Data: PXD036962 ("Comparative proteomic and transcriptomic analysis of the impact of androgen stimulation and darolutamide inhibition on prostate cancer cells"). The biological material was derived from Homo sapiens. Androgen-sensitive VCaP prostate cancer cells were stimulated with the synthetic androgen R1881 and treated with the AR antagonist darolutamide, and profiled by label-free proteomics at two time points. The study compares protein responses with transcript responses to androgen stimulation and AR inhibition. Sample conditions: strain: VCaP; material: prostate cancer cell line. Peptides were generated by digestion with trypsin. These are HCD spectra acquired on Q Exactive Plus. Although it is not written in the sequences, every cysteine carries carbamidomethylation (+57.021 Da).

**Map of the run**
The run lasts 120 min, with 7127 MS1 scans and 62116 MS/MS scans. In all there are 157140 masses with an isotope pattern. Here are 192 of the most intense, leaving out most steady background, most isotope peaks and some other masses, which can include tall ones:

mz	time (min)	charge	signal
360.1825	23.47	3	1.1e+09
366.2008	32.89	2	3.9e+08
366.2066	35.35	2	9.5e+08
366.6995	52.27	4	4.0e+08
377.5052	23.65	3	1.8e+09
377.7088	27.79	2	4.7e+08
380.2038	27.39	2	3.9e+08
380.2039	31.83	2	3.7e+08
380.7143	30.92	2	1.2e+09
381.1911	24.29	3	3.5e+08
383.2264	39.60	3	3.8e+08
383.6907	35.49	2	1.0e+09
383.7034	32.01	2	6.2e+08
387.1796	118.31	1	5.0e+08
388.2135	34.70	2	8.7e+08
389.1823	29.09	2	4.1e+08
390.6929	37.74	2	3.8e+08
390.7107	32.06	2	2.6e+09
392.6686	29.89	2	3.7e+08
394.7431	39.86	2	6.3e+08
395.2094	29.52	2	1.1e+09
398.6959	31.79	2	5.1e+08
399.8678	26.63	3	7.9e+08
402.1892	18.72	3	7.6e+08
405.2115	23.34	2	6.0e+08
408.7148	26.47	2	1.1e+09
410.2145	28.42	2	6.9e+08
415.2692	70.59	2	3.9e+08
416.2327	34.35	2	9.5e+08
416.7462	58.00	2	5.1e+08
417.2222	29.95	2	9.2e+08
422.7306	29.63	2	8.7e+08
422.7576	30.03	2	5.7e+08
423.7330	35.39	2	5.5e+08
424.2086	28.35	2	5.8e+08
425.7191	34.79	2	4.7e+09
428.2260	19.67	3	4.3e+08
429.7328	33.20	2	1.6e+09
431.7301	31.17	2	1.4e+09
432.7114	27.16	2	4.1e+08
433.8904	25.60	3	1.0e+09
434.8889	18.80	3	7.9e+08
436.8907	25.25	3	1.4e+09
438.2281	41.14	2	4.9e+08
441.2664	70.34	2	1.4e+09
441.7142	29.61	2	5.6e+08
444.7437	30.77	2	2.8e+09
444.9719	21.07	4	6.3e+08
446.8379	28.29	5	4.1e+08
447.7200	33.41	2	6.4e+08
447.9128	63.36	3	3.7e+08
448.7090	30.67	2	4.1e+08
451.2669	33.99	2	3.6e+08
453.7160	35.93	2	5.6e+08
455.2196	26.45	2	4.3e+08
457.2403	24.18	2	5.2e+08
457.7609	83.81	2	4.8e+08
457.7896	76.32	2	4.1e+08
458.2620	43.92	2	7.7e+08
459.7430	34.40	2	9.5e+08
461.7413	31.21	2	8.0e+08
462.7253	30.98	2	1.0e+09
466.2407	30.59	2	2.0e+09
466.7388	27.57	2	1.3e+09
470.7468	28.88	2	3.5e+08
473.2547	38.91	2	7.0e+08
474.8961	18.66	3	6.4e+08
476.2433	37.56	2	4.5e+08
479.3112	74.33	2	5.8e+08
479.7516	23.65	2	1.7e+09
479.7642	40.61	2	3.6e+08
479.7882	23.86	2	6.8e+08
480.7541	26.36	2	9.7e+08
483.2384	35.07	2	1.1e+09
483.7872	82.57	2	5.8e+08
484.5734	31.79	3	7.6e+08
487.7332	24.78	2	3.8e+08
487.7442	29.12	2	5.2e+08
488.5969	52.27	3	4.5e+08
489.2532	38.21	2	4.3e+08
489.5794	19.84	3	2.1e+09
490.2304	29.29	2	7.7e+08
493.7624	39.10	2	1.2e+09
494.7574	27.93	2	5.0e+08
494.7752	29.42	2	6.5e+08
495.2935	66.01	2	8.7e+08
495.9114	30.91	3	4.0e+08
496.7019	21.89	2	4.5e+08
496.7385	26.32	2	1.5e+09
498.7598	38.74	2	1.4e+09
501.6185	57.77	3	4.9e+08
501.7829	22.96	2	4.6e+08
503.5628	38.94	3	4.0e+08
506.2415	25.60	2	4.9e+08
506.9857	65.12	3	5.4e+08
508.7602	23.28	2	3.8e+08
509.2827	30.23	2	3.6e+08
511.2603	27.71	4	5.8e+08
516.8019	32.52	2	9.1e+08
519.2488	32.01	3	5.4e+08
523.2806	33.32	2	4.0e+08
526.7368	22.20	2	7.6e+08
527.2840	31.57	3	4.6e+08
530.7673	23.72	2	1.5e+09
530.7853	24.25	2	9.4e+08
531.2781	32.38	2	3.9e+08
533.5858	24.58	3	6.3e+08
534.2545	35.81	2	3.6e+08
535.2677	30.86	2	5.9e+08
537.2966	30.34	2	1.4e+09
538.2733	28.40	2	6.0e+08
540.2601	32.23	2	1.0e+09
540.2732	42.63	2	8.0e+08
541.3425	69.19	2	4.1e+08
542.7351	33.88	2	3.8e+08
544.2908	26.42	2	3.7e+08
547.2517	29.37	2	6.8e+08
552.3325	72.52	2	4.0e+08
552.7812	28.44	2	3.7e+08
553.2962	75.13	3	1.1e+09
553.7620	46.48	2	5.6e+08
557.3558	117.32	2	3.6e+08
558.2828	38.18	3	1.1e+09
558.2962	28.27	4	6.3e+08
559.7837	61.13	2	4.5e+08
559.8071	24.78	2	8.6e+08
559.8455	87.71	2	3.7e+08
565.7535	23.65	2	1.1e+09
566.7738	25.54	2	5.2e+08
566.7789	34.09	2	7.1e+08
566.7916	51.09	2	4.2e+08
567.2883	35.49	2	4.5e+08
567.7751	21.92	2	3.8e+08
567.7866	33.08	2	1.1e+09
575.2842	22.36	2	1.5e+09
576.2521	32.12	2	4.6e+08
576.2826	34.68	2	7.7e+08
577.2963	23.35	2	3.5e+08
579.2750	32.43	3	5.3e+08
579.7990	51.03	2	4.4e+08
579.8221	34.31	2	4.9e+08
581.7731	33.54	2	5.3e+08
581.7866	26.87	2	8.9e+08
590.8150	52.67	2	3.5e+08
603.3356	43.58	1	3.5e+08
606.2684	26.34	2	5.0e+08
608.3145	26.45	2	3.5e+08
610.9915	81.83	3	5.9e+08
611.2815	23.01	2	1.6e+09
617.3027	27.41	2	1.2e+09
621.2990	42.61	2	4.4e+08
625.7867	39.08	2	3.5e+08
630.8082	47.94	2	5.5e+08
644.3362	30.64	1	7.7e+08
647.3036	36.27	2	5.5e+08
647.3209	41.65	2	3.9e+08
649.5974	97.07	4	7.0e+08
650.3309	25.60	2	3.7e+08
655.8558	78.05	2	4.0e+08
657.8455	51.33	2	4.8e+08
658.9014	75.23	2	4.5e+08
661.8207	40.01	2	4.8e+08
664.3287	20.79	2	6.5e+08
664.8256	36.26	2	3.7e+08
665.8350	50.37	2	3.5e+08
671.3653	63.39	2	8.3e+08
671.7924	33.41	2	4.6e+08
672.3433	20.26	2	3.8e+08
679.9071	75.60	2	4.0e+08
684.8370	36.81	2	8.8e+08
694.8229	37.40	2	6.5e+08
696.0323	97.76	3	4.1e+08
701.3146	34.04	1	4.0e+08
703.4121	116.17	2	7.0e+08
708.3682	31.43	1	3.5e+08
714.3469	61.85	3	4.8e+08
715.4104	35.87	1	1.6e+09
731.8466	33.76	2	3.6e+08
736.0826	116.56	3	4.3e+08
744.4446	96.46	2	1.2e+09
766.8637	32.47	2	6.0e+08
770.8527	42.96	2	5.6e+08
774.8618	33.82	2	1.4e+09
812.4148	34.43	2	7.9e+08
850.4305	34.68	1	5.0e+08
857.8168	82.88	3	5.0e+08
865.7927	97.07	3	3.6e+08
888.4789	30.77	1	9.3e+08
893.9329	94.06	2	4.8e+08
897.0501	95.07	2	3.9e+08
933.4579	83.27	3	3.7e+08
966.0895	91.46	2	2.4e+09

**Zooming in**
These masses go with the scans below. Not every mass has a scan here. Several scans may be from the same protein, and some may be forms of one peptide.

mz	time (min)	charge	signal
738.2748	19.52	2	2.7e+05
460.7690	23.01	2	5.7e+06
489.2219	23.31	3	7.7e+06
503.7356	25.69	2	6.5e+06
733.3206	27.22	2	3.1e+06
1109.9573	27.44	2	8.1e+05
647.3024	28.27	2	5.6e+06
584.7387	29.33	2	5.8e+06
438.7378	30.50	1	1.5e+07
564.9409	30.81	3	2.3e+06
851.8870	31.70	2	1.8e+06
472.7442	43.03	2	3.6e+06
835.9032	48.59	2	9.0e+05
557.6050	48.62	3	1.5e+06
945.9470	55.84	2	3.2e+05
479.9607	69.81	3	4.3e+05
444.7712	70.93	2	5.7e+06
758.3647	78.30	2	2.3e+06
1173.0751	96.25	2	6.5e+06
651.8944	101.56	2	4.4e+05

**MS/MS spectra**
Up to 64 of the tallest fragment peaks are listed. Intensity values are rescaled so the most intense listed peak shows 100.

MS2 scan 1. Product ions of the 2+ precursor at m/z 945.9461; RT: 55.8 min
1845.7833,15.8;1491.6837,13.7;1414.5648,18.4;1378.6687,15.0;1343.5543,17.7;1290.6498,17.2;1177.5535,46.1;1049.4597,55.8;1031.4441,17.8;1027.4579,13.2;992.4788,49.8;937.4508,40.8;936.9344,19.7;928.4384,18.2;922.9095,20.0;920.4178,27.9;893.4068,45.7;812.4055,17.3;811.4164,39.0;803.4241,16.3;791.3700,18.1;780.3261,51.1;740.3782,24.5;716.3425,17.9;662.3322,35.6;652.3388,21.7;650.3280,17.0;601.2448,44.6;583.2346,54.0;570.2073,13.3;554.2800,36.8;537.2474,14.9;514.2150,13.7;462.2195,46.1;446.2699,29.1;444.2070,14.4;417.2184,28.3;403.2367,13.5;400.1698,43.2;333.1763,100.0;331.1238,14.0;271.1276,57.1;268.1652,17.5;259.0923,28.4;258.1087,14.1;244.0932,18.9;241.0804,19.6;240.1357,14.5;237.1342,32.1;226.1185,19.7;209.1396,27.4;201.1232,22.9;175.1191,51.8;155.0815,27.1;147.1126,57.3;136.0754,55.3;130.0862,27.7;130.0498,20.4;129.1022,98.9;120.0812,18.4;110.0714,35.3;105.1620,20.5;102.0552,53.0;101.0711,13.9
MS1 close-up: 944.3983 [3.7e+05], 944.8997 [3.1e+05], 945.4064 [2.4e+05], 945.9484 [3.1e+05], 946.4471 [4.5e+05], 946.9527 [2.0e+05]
Match: (+27.99)-IEENSLKEEESIEGEK 90%
Peak labels: 333.18 y3, 129.10 y1-H2O, 147.11 y1, 271.13 b2, 1049.46 y9, 583.23 b5-H2O, 102.06 imm(E), 1177.55 y10, 462.22 y4, 601.24 b5, 400.17 b3, 662.33 y6, 920.42 y8, 130.09 y1-NH3, 936.93 precursor-H2O^2, 791.37 y7, 1031.44 y9-H2O, 1290.65 y11, 444.21 y4-H2O, 331.12 ENS internal, 514.22 b4

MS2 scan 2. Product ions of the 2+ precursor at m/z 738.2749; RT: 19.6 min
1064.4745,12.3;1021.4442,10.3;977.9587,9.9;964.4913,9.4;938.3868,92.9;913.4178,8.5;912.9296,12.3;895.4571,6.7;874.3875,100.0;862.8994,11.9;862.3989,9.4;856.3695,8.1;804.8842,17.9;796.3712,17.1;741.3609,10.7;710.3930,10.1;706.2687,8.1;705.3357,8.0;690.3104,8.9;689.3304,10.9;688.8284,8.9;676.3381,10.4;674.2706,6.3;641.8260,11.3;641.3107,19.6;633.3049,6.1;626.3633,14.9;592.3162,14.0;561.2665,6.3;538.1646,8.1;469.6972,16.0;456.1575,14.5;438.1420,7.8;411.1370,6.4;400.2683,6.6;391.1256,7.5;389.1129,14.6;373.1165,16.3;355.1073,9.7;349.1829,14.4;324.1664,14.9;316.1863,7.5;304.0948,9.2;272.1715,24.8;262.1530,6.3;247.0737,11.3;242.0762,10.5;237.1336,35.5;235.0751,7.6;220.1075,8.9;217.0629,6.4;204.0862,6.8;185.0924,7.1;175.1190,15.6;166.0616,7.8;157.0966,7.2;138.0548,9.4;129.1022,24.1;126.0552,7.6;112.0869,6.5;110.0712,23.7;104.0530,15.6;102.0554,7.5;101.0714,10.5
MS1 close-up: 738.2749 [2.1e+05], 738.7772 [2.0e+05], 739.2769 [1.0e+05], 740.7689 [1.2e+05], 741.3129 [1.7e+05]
Match: MDGSM(+15.99)PSEM(+15.99)ESSR 99%
Peak labels: 874.39 y8-CH4SO, 938.39 y8, 373.12 b4-H2O, 469.70 y8^2, 175.12 y1, 104.05 imm(M), 349.18 y3, 247.07 b2, 304.09 b3, 538.16 b5, 102.06 imm(E), 391.13 b4, 112.09 imm(R-NH3), 262.15 y2

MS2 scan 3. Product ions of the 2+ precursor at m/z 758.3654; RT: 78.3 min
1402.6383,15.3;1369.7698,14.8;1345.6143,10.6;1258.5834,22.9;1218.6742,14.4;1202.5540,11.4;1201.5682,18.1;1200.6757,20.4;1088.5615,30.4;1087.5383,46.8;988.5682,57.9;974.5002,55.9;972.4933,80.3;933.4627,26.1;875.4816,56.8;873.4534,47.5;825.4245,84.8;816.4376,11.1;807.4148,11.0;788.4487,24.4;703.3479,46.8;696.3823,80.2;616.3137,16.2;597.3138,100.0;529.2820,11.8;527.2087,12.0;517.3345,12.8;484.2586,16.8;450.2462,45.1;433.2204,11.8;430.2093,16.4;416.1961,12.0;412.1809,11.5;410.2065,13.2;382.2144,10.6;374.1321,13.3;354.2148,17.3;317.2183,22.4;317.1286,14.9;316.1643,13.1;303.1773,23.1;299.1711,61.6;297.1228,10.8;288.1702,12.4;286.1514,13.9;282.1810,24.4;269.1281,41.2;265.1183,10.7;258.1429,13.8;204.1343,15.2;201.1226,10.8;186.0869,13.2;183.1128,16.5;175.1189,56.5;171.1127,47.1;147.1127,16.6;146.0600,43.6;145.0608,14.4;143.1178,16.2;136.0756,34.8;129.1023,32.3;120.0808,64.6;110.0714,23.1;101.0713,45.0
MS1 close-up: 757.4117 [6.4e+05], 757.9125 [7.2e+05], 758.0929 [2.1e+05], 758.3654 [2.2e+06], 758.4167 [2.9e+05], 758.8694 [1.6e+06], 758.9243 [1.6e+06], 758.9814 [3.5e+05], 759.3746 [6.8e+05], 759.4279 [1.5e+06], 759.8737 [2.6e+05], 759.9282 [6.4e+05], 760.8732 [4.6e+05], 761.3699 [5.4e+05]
Match: LGSGNDFEVFFQR 99%
Peak labels: 597.31 y4, 825.42 y6, 972.49 y7, 696.38 y5, 120.08 imm(F), 175.12 y1, 171.11 b2, 450.25 y3, 101.07 imm(Q), 303.18 y2, 1258.58 y10, 1201.57 y9, 143.12 a2, 1402.64 y12, 145.06 GS internal, 286.15 y2-NH3, 258.14 b3, 374.13 SGND internal, 527.21 b6-NH3, 433.22 y3-NH3, 412.18 b5-NH3, 807.41 y6-H2O, 1345.61 y11
Looks chimeric with: LGQMVLSGVDTVLGK, 2+, precursor 758.92. Ions: 147.11 y1, 204.13 y2, 299.17 b3, 317.22 y3, 430.21 b4, 517.33 y5, 529.28 b5, 788.45 y8, 875.48 y9, 988.57 y10, 1218.67 y12

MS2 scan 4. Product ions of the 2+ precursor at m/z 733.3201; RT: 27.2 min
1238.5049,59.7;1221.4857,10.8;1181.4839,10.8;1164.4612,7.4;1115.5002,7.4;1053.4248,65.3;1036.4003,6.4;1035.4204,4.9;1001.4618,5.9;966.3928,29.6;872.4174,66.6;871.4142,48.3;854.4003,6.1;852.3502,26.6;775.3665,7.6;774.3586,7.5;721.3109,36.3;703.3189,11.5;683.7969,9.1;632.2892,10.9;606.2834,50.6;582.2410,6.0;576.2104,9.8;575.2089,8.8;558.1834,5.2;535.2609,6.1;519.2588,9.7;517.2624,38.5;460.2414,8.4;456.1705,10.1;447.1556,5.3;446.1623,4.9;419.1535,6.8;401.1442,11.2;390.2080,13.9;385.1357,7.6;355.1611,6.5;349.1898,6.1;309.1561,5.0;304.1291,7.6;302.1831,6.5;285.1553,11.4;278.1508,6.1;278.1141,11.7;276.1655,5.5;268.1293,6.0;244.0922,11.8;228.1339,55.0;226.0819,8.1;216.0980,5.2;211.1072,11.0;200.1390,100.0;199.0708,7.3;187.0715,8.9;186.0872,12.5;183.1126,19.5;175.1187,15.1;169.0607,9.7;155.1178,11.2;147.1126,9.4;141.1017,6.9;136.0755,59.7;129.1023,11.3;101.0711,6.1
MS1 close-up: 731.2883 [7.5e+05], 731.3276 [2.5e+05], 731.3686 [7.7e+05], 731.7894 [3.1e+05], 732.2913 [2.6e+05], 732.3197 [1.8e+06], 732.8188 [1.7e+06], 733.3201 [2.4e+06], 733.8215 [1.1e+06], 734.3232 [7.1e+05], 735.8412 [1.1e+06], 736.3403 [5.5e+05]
Match: NLGQSNMDSENTR 99%
Peak labels: 200.14 a2, 1053.42 y9, 1238.50 y11, 228.13 b2, 606.28 y5, 721.31 y6, 966.39 y8, 852.35 y7, 175.12 y1, 390.21 y3, 186.09 GQ internal, 244.09 EN internal, 285.16 b3, 211.11 b2-NH3, 1181.48 y10, 1221.49 y11-NH3, 226.08 EN-H2O internal, 1164.46 y10-NH3, 1036.40 y9-NH3, 101.07 imm(Q), 268.13 b3-NH3, 582.24 y10-H2O^2, 276.17 y2, 216.10 QS internal, 1035.42 y9-H2O

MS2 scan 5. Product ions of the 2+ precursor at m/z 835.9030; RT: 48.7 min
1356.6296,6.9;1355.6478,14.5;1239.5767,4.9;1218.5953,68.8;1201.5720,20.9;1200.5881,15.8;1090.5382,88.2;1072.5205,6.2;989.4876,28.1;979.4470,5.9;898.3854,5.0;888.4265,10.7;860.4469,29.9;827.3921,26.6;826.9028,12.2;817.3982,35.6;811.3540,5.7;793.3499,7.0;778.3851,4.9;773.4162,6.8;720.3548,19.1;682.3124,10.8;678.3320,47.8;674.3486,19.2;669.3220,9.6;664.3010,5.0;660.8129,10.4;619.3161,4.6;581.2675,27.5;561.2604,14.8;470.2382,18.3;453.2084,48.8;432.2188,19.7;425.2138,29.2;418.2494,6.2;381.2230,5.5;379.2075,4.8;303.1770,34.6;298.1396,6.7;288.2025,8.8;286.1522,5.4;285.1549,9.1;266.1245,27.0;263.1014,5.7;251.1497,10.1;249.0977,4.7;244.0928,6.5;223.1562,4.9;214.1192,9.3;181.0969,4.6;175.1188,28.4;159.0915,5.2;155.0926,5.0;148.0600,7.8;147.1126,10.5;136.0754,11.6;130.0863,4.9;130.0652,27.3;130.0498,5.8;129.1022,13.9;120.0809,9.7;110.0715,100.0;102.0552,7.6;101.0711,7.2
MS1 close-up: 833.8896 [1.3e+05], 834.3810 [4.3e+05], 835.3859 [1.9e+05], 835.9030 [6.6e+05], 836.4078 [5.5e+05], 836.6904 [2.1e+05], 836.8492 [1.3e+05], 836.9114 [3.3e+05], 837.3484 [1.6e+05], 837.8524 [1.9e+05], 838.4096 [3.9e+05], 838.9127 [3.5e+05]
Match: DSLHQTESVLEEQR 99%
Peak labels: 110.07 imm(H), 1090.54 y9, 1218.60 y10, 453.21 b4, 678.33 y11^2, 303.18 y2, 860.45 y7, 425.21 a4, 175.12 y1, 989.49 y8, 581.27 b5, 266.12 HQ internal, 827.39 precursor-NH3^2, 1201.57 y10-NH3, 432.22 y3, 674.35 y5, 1200.59 y10-H2O, 561.26 y4, 1355.65 y11, 826.90 precursor-H2O^2, 682.31 b6, 251.15 LH internal, 669.32 y11-H2O^2, 102.06 imm(E), 101.07 imm(Q), 793.35 b7-H2O, 773.42 y6, 298.14 b3-H2O, 1072.52 y9-H2O, 979.45 b9-H2O, 811.35 b7, 286.15 y2-NH3, 898.39 b8, 664.30 b6-H2O, 778.39 y13^2, 1239.58 b11, 223.16 LH-CO internal, 379.21 LHQ internal

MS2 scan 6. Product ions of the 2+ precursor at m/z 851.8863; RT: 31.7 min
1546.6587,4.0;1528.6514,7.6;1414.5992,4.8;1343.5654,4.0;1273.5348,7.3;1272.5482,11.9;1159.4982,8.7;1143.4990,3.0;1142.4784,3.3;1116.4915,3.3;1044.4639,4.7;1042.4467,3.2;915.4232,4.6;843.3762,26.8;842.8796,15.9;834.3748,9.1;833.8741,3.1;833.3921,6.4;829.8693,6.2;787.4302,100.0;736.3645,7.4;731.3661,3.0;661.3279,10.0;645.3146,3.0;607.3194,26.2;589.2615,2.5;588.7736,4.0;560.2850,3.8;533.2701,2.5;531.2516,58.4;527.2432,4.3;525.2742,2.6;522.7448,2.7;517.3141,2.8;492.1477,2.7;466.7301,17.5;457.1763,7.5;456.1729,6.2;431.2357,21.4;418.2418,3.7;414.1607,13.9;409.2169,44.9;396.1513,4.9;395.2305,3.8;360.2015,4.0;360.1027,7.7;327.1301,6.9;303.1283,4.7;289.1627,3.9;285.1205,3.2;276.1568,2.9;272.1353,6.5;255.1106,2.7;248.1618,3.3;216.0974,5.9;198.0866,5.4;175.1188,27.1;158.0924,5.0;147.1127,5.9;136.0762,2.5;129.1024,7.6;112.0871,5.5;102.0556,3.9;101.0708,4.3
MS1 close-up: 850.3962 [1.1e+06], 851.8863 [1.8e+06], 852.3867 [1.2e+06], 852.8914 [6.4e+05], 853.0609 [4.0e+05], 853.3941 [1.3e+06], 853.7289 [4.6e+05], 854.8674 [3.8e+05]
Match: (-17.03)-QSSQLDEDRTEAANR 99%
Peak labels: 531.25 y9^2, 409.22 y7^2, 175.12 y1, 843.38 precursor-NH3^2, 431.24 y4, 466.73 y8^2, 842.88 precursor-H2O^2, 414.16 b4, 1272.55 b11, 661.33 y6, 1159.50 y10-NH3, 360.10 DED internal, 1528.65 b14, 272.14 y2-NH3, 216.10 SQ internal, 112.09 imm(R-NH3), 198.09 SQ-H2O internal, 158.09 y1-NH3, 396.15 b4-H2O, 1414.60 b13, 303.13 SSQ internal, 1044.46 y9-NH3, 915.42 y8-NH3, 527.24 b5, 101.07 imm(Q), 1343.57 b12, 360.20 y3, 588.77 y10^2, 102.06 imm(E), 289.16 y2, 560.29 y5, 1042.45 b9, 285.12 SSQ-H2O internal, 1143.50 b10, 645.31 y11^2, 522.74 y9-NH3^2

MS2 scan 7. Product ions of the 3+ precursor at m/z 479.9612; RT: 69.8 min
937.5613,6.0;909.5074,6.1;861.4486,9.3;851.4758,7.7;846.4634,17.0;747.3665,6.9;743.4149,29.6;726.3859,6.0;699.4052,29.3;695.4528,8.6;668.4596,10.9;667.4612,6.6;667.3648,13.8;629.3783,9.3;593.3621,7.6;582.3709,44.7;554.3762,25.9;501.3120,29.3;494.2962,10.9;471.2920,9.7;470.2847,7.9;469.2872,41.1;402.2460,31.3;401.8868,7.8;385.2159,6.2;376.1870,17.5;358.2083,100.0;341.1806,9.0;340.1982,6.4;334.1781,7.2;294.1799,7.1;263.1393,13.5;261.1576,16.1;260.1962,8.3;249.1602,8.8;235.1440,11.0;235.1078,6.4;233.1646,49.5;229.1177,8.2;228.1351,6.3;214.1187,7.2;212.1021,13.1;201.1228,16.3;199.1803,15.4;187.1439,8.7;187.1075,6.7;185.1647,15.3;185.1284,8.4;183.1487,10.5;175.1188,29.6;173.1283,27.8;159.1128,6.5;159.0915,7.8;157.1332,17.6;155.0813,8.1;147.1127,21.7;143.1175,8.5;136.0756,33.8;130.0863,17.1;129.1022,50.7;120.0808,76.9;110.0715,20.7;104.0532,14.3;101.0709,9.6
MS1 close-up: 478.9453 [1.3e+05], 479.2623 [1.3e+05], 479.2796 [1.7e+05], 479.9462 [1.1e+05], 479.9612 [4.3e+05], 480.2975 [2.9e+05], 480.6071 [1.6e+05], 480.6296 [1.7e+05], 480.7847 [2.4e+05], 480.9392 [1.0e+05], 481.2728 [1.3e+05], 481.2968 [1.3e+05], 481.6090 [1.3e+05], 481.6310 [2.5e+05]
Match: RLAQLLNQVLNR 99%
Peak labels: 582.37 b5, 469.29 b4, 402.25 y3, 175.12 y1, 743.41 y6, 501.31 y4, 554.38 a5, 235.14 b4^2, 101.07 imm(Q), 629.38 y5, 695.45 b6, 667.46 a6, 385.22 y3-NH3, 937.56 b8, 726.39 y6-NH3

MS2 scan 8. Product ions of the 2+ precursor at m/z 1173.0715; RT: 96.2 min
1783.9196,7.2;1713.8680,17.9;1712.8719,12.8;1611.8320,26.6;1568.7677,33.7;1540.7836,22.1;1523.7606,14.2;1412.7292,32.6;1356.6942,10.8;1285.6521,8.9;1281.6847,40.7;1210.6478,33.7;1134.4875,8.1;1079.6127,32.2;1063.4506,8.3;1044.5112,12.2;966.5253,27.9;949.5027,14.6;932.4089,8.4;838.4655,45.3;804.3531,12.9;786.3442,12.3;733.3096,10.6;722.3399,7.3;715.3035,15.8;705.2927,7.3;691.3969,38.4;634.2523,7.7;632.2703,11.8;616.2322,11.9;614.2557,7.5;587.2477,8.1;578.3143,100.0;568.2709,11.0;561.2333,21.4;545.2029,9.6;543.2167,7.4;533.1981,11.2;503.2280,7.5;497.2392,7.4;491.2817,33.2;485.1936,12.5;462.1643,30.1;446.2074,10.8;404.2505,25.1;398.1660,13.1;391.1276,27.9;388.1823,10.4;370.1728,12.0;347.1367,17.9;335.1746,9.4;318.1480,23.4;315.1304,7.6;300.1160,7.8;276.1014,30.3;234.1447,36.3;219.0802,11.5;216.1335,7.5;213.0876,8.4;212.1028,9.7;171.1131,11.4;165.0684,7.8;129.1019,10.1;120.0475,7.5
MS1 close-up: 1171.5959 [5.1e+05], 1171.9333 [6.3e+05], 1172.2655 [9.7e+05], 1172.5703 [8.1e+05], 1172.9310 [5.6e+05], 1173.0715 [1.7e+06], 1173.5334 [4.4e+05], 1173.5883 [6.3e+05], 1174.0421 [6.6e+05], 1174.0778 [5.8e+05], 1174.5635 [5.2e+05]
Match: no peptide assigned

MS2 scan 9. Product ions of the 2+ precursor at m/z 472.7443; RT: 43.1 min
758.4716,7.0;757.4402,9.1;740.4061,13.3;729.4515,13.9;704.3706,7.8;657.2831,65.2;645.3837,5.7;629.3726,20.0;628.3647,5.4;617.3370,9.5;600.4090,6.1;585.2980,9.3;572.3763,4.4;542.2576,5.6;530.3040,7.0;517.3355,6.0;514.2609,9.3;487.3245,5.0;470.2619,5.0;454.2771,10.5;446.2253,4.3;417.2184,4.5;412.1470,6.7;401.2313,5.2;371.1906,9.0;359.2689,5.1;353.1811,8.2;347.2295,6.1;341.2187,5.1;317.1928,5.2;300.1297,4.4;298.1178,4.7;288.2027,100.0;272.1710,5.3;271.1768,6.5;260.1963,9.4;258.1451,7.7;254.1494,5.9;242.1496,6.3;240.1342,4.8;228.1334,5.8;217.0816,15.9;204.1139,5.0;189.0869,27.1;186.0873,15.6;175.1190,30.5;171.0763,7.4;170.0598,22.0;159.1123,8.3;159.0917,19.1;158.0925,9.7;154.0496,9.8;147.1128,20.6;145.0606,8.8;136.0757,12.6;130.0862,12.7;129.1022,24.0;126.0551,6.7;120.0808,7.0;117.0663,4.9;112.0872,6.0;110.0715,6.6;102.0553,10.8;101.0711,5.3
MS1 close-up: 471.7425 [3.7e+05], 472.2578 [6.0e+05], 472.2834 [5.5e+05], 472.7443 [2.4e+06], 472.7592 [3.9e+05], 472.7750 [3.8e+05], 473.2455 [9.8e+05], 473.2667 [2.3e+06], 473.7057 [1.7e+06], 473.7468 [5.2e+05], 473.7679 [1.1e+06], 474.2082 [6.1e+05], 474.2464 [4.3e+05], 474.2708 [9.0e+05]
Match: (+27.99)-DRELDLR 75%; else none of these 25%
Peak labels: 288.20 y2, 657.28 b5, 175.12 y1, 102.06 imm(E), 158.09 y1-NH3, 514.26 a4, 412.15 b3-NH3, 271.18 y2-NH3, 112.09 imm(R-NH3), 542.26 b4, 401.23 y6^2, 300.13 b2

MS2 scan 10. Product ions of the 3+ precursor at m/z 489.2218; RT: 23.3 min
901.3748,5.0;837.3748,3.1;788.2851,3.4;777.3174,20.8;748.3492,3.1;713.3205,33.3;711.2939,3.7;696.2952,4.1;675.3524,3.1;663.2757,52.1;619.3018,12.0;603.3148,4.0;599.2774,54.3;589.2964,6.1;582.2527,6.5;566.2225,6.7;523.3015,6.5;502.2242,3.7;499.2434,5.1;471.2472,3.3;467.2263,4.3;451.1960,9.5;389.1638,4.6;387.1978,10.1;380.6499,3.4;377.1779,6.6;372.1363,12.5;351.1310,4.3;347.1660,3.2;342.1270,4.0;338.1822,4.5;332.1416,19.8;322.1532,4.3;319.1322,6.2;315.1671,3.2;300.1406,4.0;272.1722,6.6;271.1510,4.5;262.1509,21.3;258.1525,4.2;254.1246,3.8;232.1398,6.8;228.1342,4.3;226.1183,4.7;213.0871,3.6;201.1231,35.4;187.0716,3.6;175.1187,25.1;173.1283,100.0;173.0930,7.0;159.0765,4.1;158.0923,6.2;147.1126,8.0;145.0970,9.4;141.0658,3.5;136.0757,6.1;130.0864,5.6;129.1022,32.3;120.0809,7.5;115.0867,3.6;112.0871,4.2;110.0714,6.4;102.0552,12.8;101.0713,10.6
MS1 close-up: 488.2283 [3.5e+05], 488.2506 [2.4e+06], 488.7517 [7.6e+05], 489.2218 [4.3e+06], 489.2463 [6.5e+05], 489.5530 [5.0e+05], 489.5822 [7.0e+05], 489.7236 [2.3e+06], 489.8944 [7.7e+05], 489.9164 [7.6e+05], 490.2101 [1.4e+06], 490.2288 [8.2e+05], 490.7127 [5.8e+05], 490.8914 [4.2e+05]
Match: NRPMQQEDEYR 90%
Peak labels: 175.12 y1, 102.06 imm(E), 101.07 imm(Q), 582.25 y4, 158.09 y1-NH3, 136.08 imm(Y), 499.24 b4, 338.18 y2, 271.15 b2, 467.23 y3, 112.09 imm(R-NH3), 254.12 b2-NH3, 711.29 y5, 471.25 a4

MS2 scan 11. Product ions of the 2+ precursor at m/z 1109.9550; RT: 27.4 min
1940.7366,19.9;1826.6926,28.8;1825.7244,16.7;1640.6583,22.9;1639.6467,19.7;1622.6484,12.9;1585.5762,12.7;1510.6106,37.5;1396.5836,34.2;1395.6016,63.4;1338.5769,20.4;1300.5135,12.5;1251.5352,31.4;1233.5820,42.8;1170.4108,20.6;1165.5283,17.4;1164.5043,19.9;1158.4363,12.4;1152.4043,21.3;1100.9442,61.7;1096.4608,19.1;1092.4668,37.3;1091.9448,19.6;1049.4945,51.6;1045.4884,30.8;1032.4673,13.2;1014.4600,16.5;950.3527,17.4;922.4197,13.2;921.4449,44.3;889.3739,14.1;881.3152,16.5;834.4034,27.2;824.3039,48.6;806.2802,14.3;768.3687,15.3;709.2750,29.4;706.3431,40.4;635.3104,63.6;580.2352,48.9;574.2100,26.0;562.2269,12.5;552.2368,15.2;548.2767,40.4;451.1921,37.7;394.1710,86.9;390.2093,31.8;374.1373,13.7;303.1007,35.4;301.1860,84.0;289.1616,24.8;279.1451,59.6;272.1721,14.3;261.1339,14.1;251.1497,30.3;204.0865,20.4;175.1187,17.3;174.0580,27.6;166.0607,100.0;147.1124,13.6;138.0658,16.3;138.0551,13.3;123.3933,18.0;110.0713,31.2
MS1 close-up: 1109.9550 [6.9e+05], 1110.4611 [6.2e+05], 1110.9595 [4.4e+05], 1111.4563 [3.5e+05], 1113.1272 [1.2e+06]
Match: (+27.99)-HLDGEEDGSSDQSQASGTTGGR 90%
Peak labels: 166.06 b1, 394.17 b3, 635.31 y7, 1395.60 y15, 1100.94 precursor-H2O^2, 279.15 b2, 1049.49 y11, 580.24 b5, 824.30 b7, 921.44 y10, 548.28 y6, 706.34 y8, 451.19 b4, 1510.61 y16, 390.21 y4, 1251.54 y13, 110.07 imm(H), 251.15 a2, 709.28 b6, 834.40 y9, 289.16 y3, 1640.66 y17 iso1, 1152.40 b11-H2O, 1170.41 b11, 1338.58 y14, 1164.50 y12, 1940.74 y20, 1639.65 y17, 950.35 b9-H2O, 175.12 y1, 1825.72 y19, 881.32 b8, 138.07 a1, 552.24 a5, 806.28 b7-H2O, 261.13 b2-H2O, 1032.47 y11-NH3, 1622.65 y17-NH3, 562.23 b5-H2O

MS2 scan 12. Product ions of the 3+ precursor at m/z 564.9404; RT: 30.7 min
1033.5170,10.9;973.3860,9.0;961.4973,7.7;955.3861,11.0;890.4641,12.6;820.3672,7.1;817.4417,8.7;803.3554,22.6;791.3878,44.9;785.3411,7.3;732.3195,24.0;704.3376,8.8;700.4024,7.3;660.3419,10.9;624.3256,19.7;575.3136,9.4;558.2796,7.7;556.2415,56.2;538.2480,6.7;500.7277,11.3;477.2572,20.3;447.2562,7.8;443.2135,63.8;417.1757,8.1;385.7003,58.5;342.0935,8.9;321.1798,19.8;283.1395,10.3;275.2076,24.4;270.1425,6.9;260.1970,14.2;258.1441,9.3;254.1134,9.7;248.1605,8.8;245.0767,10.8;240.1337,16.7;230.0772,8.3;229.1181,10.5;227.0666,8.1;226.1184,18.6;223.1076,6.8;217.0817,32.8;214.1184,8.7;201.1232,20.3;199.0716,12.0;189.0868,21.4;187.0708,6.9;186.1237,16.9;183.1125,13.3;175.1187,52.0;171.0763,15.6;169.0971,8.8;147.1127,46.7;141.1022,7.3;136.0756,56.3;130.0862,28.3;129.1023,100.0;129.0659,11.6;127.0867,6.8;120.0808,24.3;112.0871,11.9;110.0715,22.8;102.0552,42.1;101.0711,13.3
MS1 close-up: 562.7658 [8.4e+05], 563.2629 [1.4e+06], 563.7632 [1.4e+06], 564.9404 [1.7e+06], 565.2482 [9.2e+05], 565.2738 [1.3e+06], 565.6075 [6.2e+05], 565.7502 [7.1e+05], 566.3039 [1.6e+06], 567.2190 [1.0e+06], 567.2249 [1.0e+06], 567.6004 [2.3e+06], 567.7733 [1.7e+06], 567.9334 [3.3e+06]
Match: (+27.99)-DKYEPAAVSEQGDKK 90%
Peak labels: 129.10 y1-H2O, 136.08 imm(Y), 147.11 y1, 791.39 y7, 102.06 imm(E), 130.09 y1-NH3, 275.21 y2, 732.32 b6, 803.36 b7, 240.13 PAA internal, 101.07 imm(Q), 890.46 y8, 254.11 b2-H2O, 575.31 y5, 258.14 AVS internal, 417.18 b3-H2O, 447.26 y4, 961.50 y9, 785.34 b7-H2O

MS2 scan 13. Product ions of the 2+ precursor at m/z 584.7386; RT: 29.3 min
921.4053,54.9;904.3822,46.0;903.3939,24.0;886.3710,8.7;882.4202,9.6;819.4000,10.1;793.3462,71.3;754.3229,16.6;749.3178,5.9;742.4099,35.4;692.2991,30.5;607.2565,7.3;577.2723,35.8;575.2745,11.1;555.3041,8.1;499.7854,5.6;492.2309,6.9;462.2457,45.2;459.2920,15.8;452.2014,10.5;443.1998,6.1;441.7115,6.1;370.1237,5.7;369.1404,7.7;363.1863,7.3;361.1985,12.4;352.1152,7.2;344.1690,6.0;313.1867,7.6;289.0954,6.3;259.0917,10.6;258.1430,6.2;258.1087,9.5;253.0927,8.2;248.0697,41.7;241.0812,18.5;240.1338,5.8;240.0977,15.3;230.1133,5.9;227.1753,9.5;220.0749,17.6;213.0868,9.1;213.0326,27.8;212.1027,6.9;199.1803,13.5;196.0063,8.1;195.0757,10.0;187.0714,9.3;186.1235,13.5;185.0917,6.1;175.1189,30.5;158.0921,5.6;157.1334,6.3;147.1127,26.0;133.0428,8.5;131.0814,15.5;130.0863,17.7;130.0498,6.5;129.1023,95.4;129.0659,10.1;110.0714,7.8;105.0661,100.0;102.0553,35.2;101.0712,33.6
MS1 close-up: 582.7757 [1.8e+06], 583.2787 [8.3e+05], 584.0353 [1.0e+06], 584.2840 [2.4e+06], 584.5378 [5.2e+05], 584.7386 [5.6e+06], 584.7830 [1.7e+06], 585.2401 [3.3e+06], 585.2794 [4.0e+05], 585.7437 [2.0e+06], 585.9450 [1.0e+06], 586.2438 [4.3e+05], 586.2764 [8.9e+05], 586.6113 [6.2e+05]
Match: SCQTDDTWR 99%
Peak labels: 793.35 y6, 921.41 y7, 904.38 y7-NH3, 462.25 y3, 248.07 b2, 577.27 y4, 101.07 imm(Q), 175.12 y1, 692.30 y5, 903.39 y7-H2O, 220.07 a2, 361.20 y2, 452.20 y7-H2O^2, 133.04 imm(C(cam)), 344.17 y2-NH3, 158.09 y1-NH3

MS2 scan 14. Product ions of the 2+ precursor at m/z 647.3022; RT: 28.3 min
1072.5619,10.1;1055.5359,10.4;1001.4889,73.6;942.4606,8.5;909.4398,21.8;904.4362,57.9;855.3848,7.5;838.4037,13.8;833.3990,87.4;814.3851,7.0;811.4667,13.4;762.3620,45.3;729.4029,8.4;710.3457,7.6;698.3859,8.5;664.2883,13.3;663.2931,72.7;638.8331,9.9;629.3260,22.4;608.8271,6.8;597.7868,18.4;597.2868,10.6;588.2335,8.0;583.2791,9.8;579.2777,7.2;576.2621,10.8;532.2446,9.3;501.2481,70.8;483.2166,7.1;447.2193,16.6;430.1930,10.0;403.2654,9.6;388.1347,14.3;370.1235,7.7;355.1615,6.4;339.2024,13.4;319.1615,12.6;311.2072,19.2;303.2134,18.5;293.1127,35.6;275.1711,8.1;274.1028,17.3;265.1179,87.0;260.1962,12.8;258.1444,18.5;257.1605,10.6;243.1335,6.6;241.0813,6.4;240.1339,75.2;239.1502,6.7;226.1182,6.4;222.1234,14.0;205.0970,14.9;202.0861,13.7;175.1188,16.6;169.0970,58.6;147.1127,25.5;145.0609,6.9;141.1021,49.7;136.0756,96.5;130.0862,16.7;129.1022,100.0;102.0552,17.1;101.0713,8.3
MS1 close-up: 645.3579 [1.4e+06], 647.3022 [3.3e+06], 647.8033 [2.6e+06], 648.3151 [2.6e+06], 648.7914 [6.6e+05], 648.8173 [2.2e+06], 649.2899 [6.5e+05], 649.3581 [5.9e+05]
Match: YEPAAVSEQGDK 99%
Peak labels: 129.10 y1-H2O, 136.08 imm(Y), 833.40 y8, 265.12 a2, 240.13 PAA internal, 1001.49 y10, 663.29 y6, 501.25 y10^2, 169.10 PA internal, 904.44 y9, 141.10 PA-CO internal, 762.36 y7, 293.11 b2, 147.11 y1, 258.14 AVS internal, 102.06 imm(E), 130.09 y1-NH3, 447.22 y4, 339.20 PAAV internal, 319.16 y3, 576.26 y5, 430.19 y4-NH3, 532.24 b5, 101.07 imm(Q)

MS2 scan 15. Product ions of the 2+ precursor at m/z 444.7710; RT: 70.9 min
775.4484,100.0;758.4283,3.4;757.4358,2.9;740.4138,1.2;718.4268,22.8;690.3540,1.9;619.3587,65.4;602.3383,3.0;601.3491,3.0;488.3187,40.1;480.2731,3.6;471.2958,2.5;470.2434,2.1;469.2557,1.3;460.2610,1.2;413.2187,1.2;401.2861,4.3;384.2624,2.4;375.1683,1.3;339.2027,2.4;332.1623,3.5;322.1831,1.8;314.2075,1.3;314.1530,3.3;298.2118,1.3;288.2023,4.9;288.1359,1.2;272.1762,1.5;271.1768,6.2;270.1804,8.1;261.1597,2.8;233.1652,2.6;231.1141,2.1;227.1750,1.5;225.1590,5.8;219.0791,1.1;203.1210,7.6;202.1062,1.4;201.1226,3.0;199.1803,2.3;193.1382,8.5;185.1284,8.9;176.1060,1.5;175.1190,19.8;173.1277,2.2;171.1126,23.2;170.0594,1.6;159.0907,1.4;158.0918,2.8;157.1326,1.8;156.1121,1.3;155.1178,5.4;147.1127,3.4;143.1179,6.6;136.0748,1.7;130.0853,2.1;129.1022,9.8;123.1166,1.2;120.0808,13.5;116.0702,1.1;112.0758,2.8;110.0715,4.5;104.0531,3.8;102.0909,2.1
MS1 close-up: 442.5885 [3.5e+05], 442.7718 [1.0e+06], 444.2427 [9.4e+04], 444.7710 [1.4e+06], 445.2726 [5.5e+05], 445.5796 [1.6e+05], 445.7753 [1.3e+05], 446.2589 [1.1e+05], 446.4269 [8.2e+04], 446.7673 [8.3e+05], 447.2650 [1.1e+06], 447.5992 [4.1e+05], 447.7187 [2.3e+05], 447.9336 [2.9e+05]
Match: IGVMSLIR 99%
Peak labels: 775.45 y7, 619.36 y5, 488.32 y4, 171.11 b2, 718.43 y6, 175.12 y1, 270.18 b3, 203.12 VM-CO internal, 143.12 a2, 271.18 y2-NH3, 288.20 y2, 401.29 y3, 104.05 imm(M), 332.16 MSL internal, 758.43 y7-NH3, 314.15 MSL-H2O internal, 602.34 y5-NH3, 201.12 SL internal, 757.44 y7-H2O, 158.09 y1-NH3, 471.30 y4-NH3, 384.26 y3-NH3, 199.18 LI-CO internal, 173.13 SL-CO internal, 470.24 b5-H2O, 231.11 VM internal, 227.18 LI internal, 375.17 GVMS internal, 314.21 SLI internal, 288.14 GVM internal, 219.08 MS internal

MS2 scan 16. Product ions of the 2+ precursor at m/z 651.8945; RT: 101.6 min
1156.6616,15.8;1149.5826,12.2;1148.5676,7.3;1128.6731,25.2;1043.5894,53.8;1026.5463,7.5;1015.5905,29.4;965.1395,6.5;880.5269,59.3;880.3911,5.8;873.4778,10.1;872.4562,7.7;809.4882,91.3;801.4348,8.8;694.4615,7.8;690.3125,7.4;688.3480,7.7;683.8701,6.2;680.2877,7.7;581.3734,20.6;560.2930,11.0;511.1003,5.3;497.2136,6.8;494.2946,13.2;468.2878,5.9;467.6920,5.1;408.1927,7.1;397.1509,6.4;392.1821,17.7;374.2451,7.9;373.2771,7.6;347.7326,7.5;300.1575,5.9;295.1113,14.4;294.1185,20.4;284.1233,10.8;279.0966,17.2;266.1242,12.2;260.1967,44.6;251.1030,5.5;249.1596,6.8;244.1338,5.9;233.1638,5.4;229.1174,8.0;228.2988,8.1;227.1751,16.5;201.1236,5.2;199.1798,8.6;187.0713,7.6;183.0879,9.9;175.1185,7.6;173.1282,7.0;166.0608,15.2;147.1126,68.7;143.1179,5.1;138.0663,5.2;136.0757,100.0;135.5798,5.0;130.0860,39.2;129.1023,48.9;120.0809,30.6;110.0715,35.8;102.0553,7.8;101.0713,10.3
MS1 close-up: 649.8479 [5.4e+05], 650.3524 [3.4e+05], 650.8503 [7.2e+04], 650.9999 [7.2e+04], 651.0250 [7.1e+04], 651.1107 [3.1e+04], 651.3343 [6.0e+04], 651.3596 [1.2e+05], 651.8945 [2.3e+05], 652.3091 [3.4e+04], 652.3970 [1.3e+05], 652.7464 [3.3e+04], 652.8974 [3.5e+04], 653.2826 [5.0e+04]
Match: (+27.99)-RILGLLDAYLK 45%; else none of these 55%
Peak labels: 136.08 imm(Y), 809.49 b7, 147.11 y1, 880.53 b8, 1043.59 b9, 129.10 y1-H2O, 260.20 y2, 130.09 y1-NH3, 1015.59 a9, 1128.67 a10, 581.37 b5, 227.18 IL internal, 1156.66 b10, 494.29 y4, 199.18 IL-CO internal, 229.12 LD internal, 694.46 b6, 187.07 DA internal, 347.73 b6^2, 1026.55 b9-NH3, 300.16 LDA internal, 468.29 b4, 201.12 LD-CO internal

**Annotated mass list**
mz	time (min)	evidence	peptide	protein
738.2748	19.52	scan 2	MDGSM(+15.99)PSEM(+15.99)ESSR	MIA2 (or a close relative)
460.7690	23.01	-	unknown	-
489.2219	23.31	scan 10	NRPMQQEDEYR	ATG2B
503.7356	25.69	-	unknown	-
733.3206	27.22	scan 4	NLGQSNMDSENTR	ATM
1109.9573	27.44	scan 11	(+27.99)-HLDGEEDGSSDQSQASGTTGGR	MAGED2
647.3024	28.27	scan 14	YEPAAVSEQGDK	ATP1A1
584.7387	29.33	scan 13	SCQTDDTWR	ZMYM2
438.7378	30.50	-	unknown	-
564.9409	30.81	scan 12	(+27.99)-DKYEPAAVSEQGDKK	ATP1A1
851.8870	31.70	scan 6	(-17.03)-QSSQLDEDRTEAANR	ATM
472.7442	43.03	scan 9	(+27.99)-DRELDLR (uncertain)	SNRPA1, if the peptide is right
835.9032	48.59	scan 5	DSLHQTESVLEEQR	ATRIP
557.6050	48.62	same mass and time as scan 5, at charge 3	DSLHQTESVLEEQR	ATRIP
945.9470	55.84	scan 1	(+27.99)-IEENSLKEEESIEGEK	CHD4
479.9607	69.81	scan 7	RLAQLLNQVLNR	RNF123
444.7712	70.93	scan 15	IGVMSLIR	CHD4
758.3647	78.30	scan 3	LGSGNDFEVFFQR	FOLH1 (or a close relative)
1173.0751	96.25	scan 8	unknown	-
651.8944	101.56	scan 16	(+27.99)-RILGLLDAYLK (only a guess)	EEF1G, if the peptide is right

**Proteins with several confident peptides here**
- Scans 1 and 15: 2 peptides of Chromodomain-helicase-DNA-binding protein 4 (CHD4, Q14839). These scans cover residues 1496-1503 and 1566-1581 of its 1912 residues.
- Scans 4 and 6: 2 peptides of Serine-protein kinase ATM (ATM, Q13315). These scans cover residues 1000-1012 and 2590-2604 of its 3056 residues.
- Scans 12 and 14: 2 peptides of Sodium/potassium-transporting ATPase subunit alpha-1 (ATP1A1, P05023). These scans cover residues 8-22 of its 1023 residues.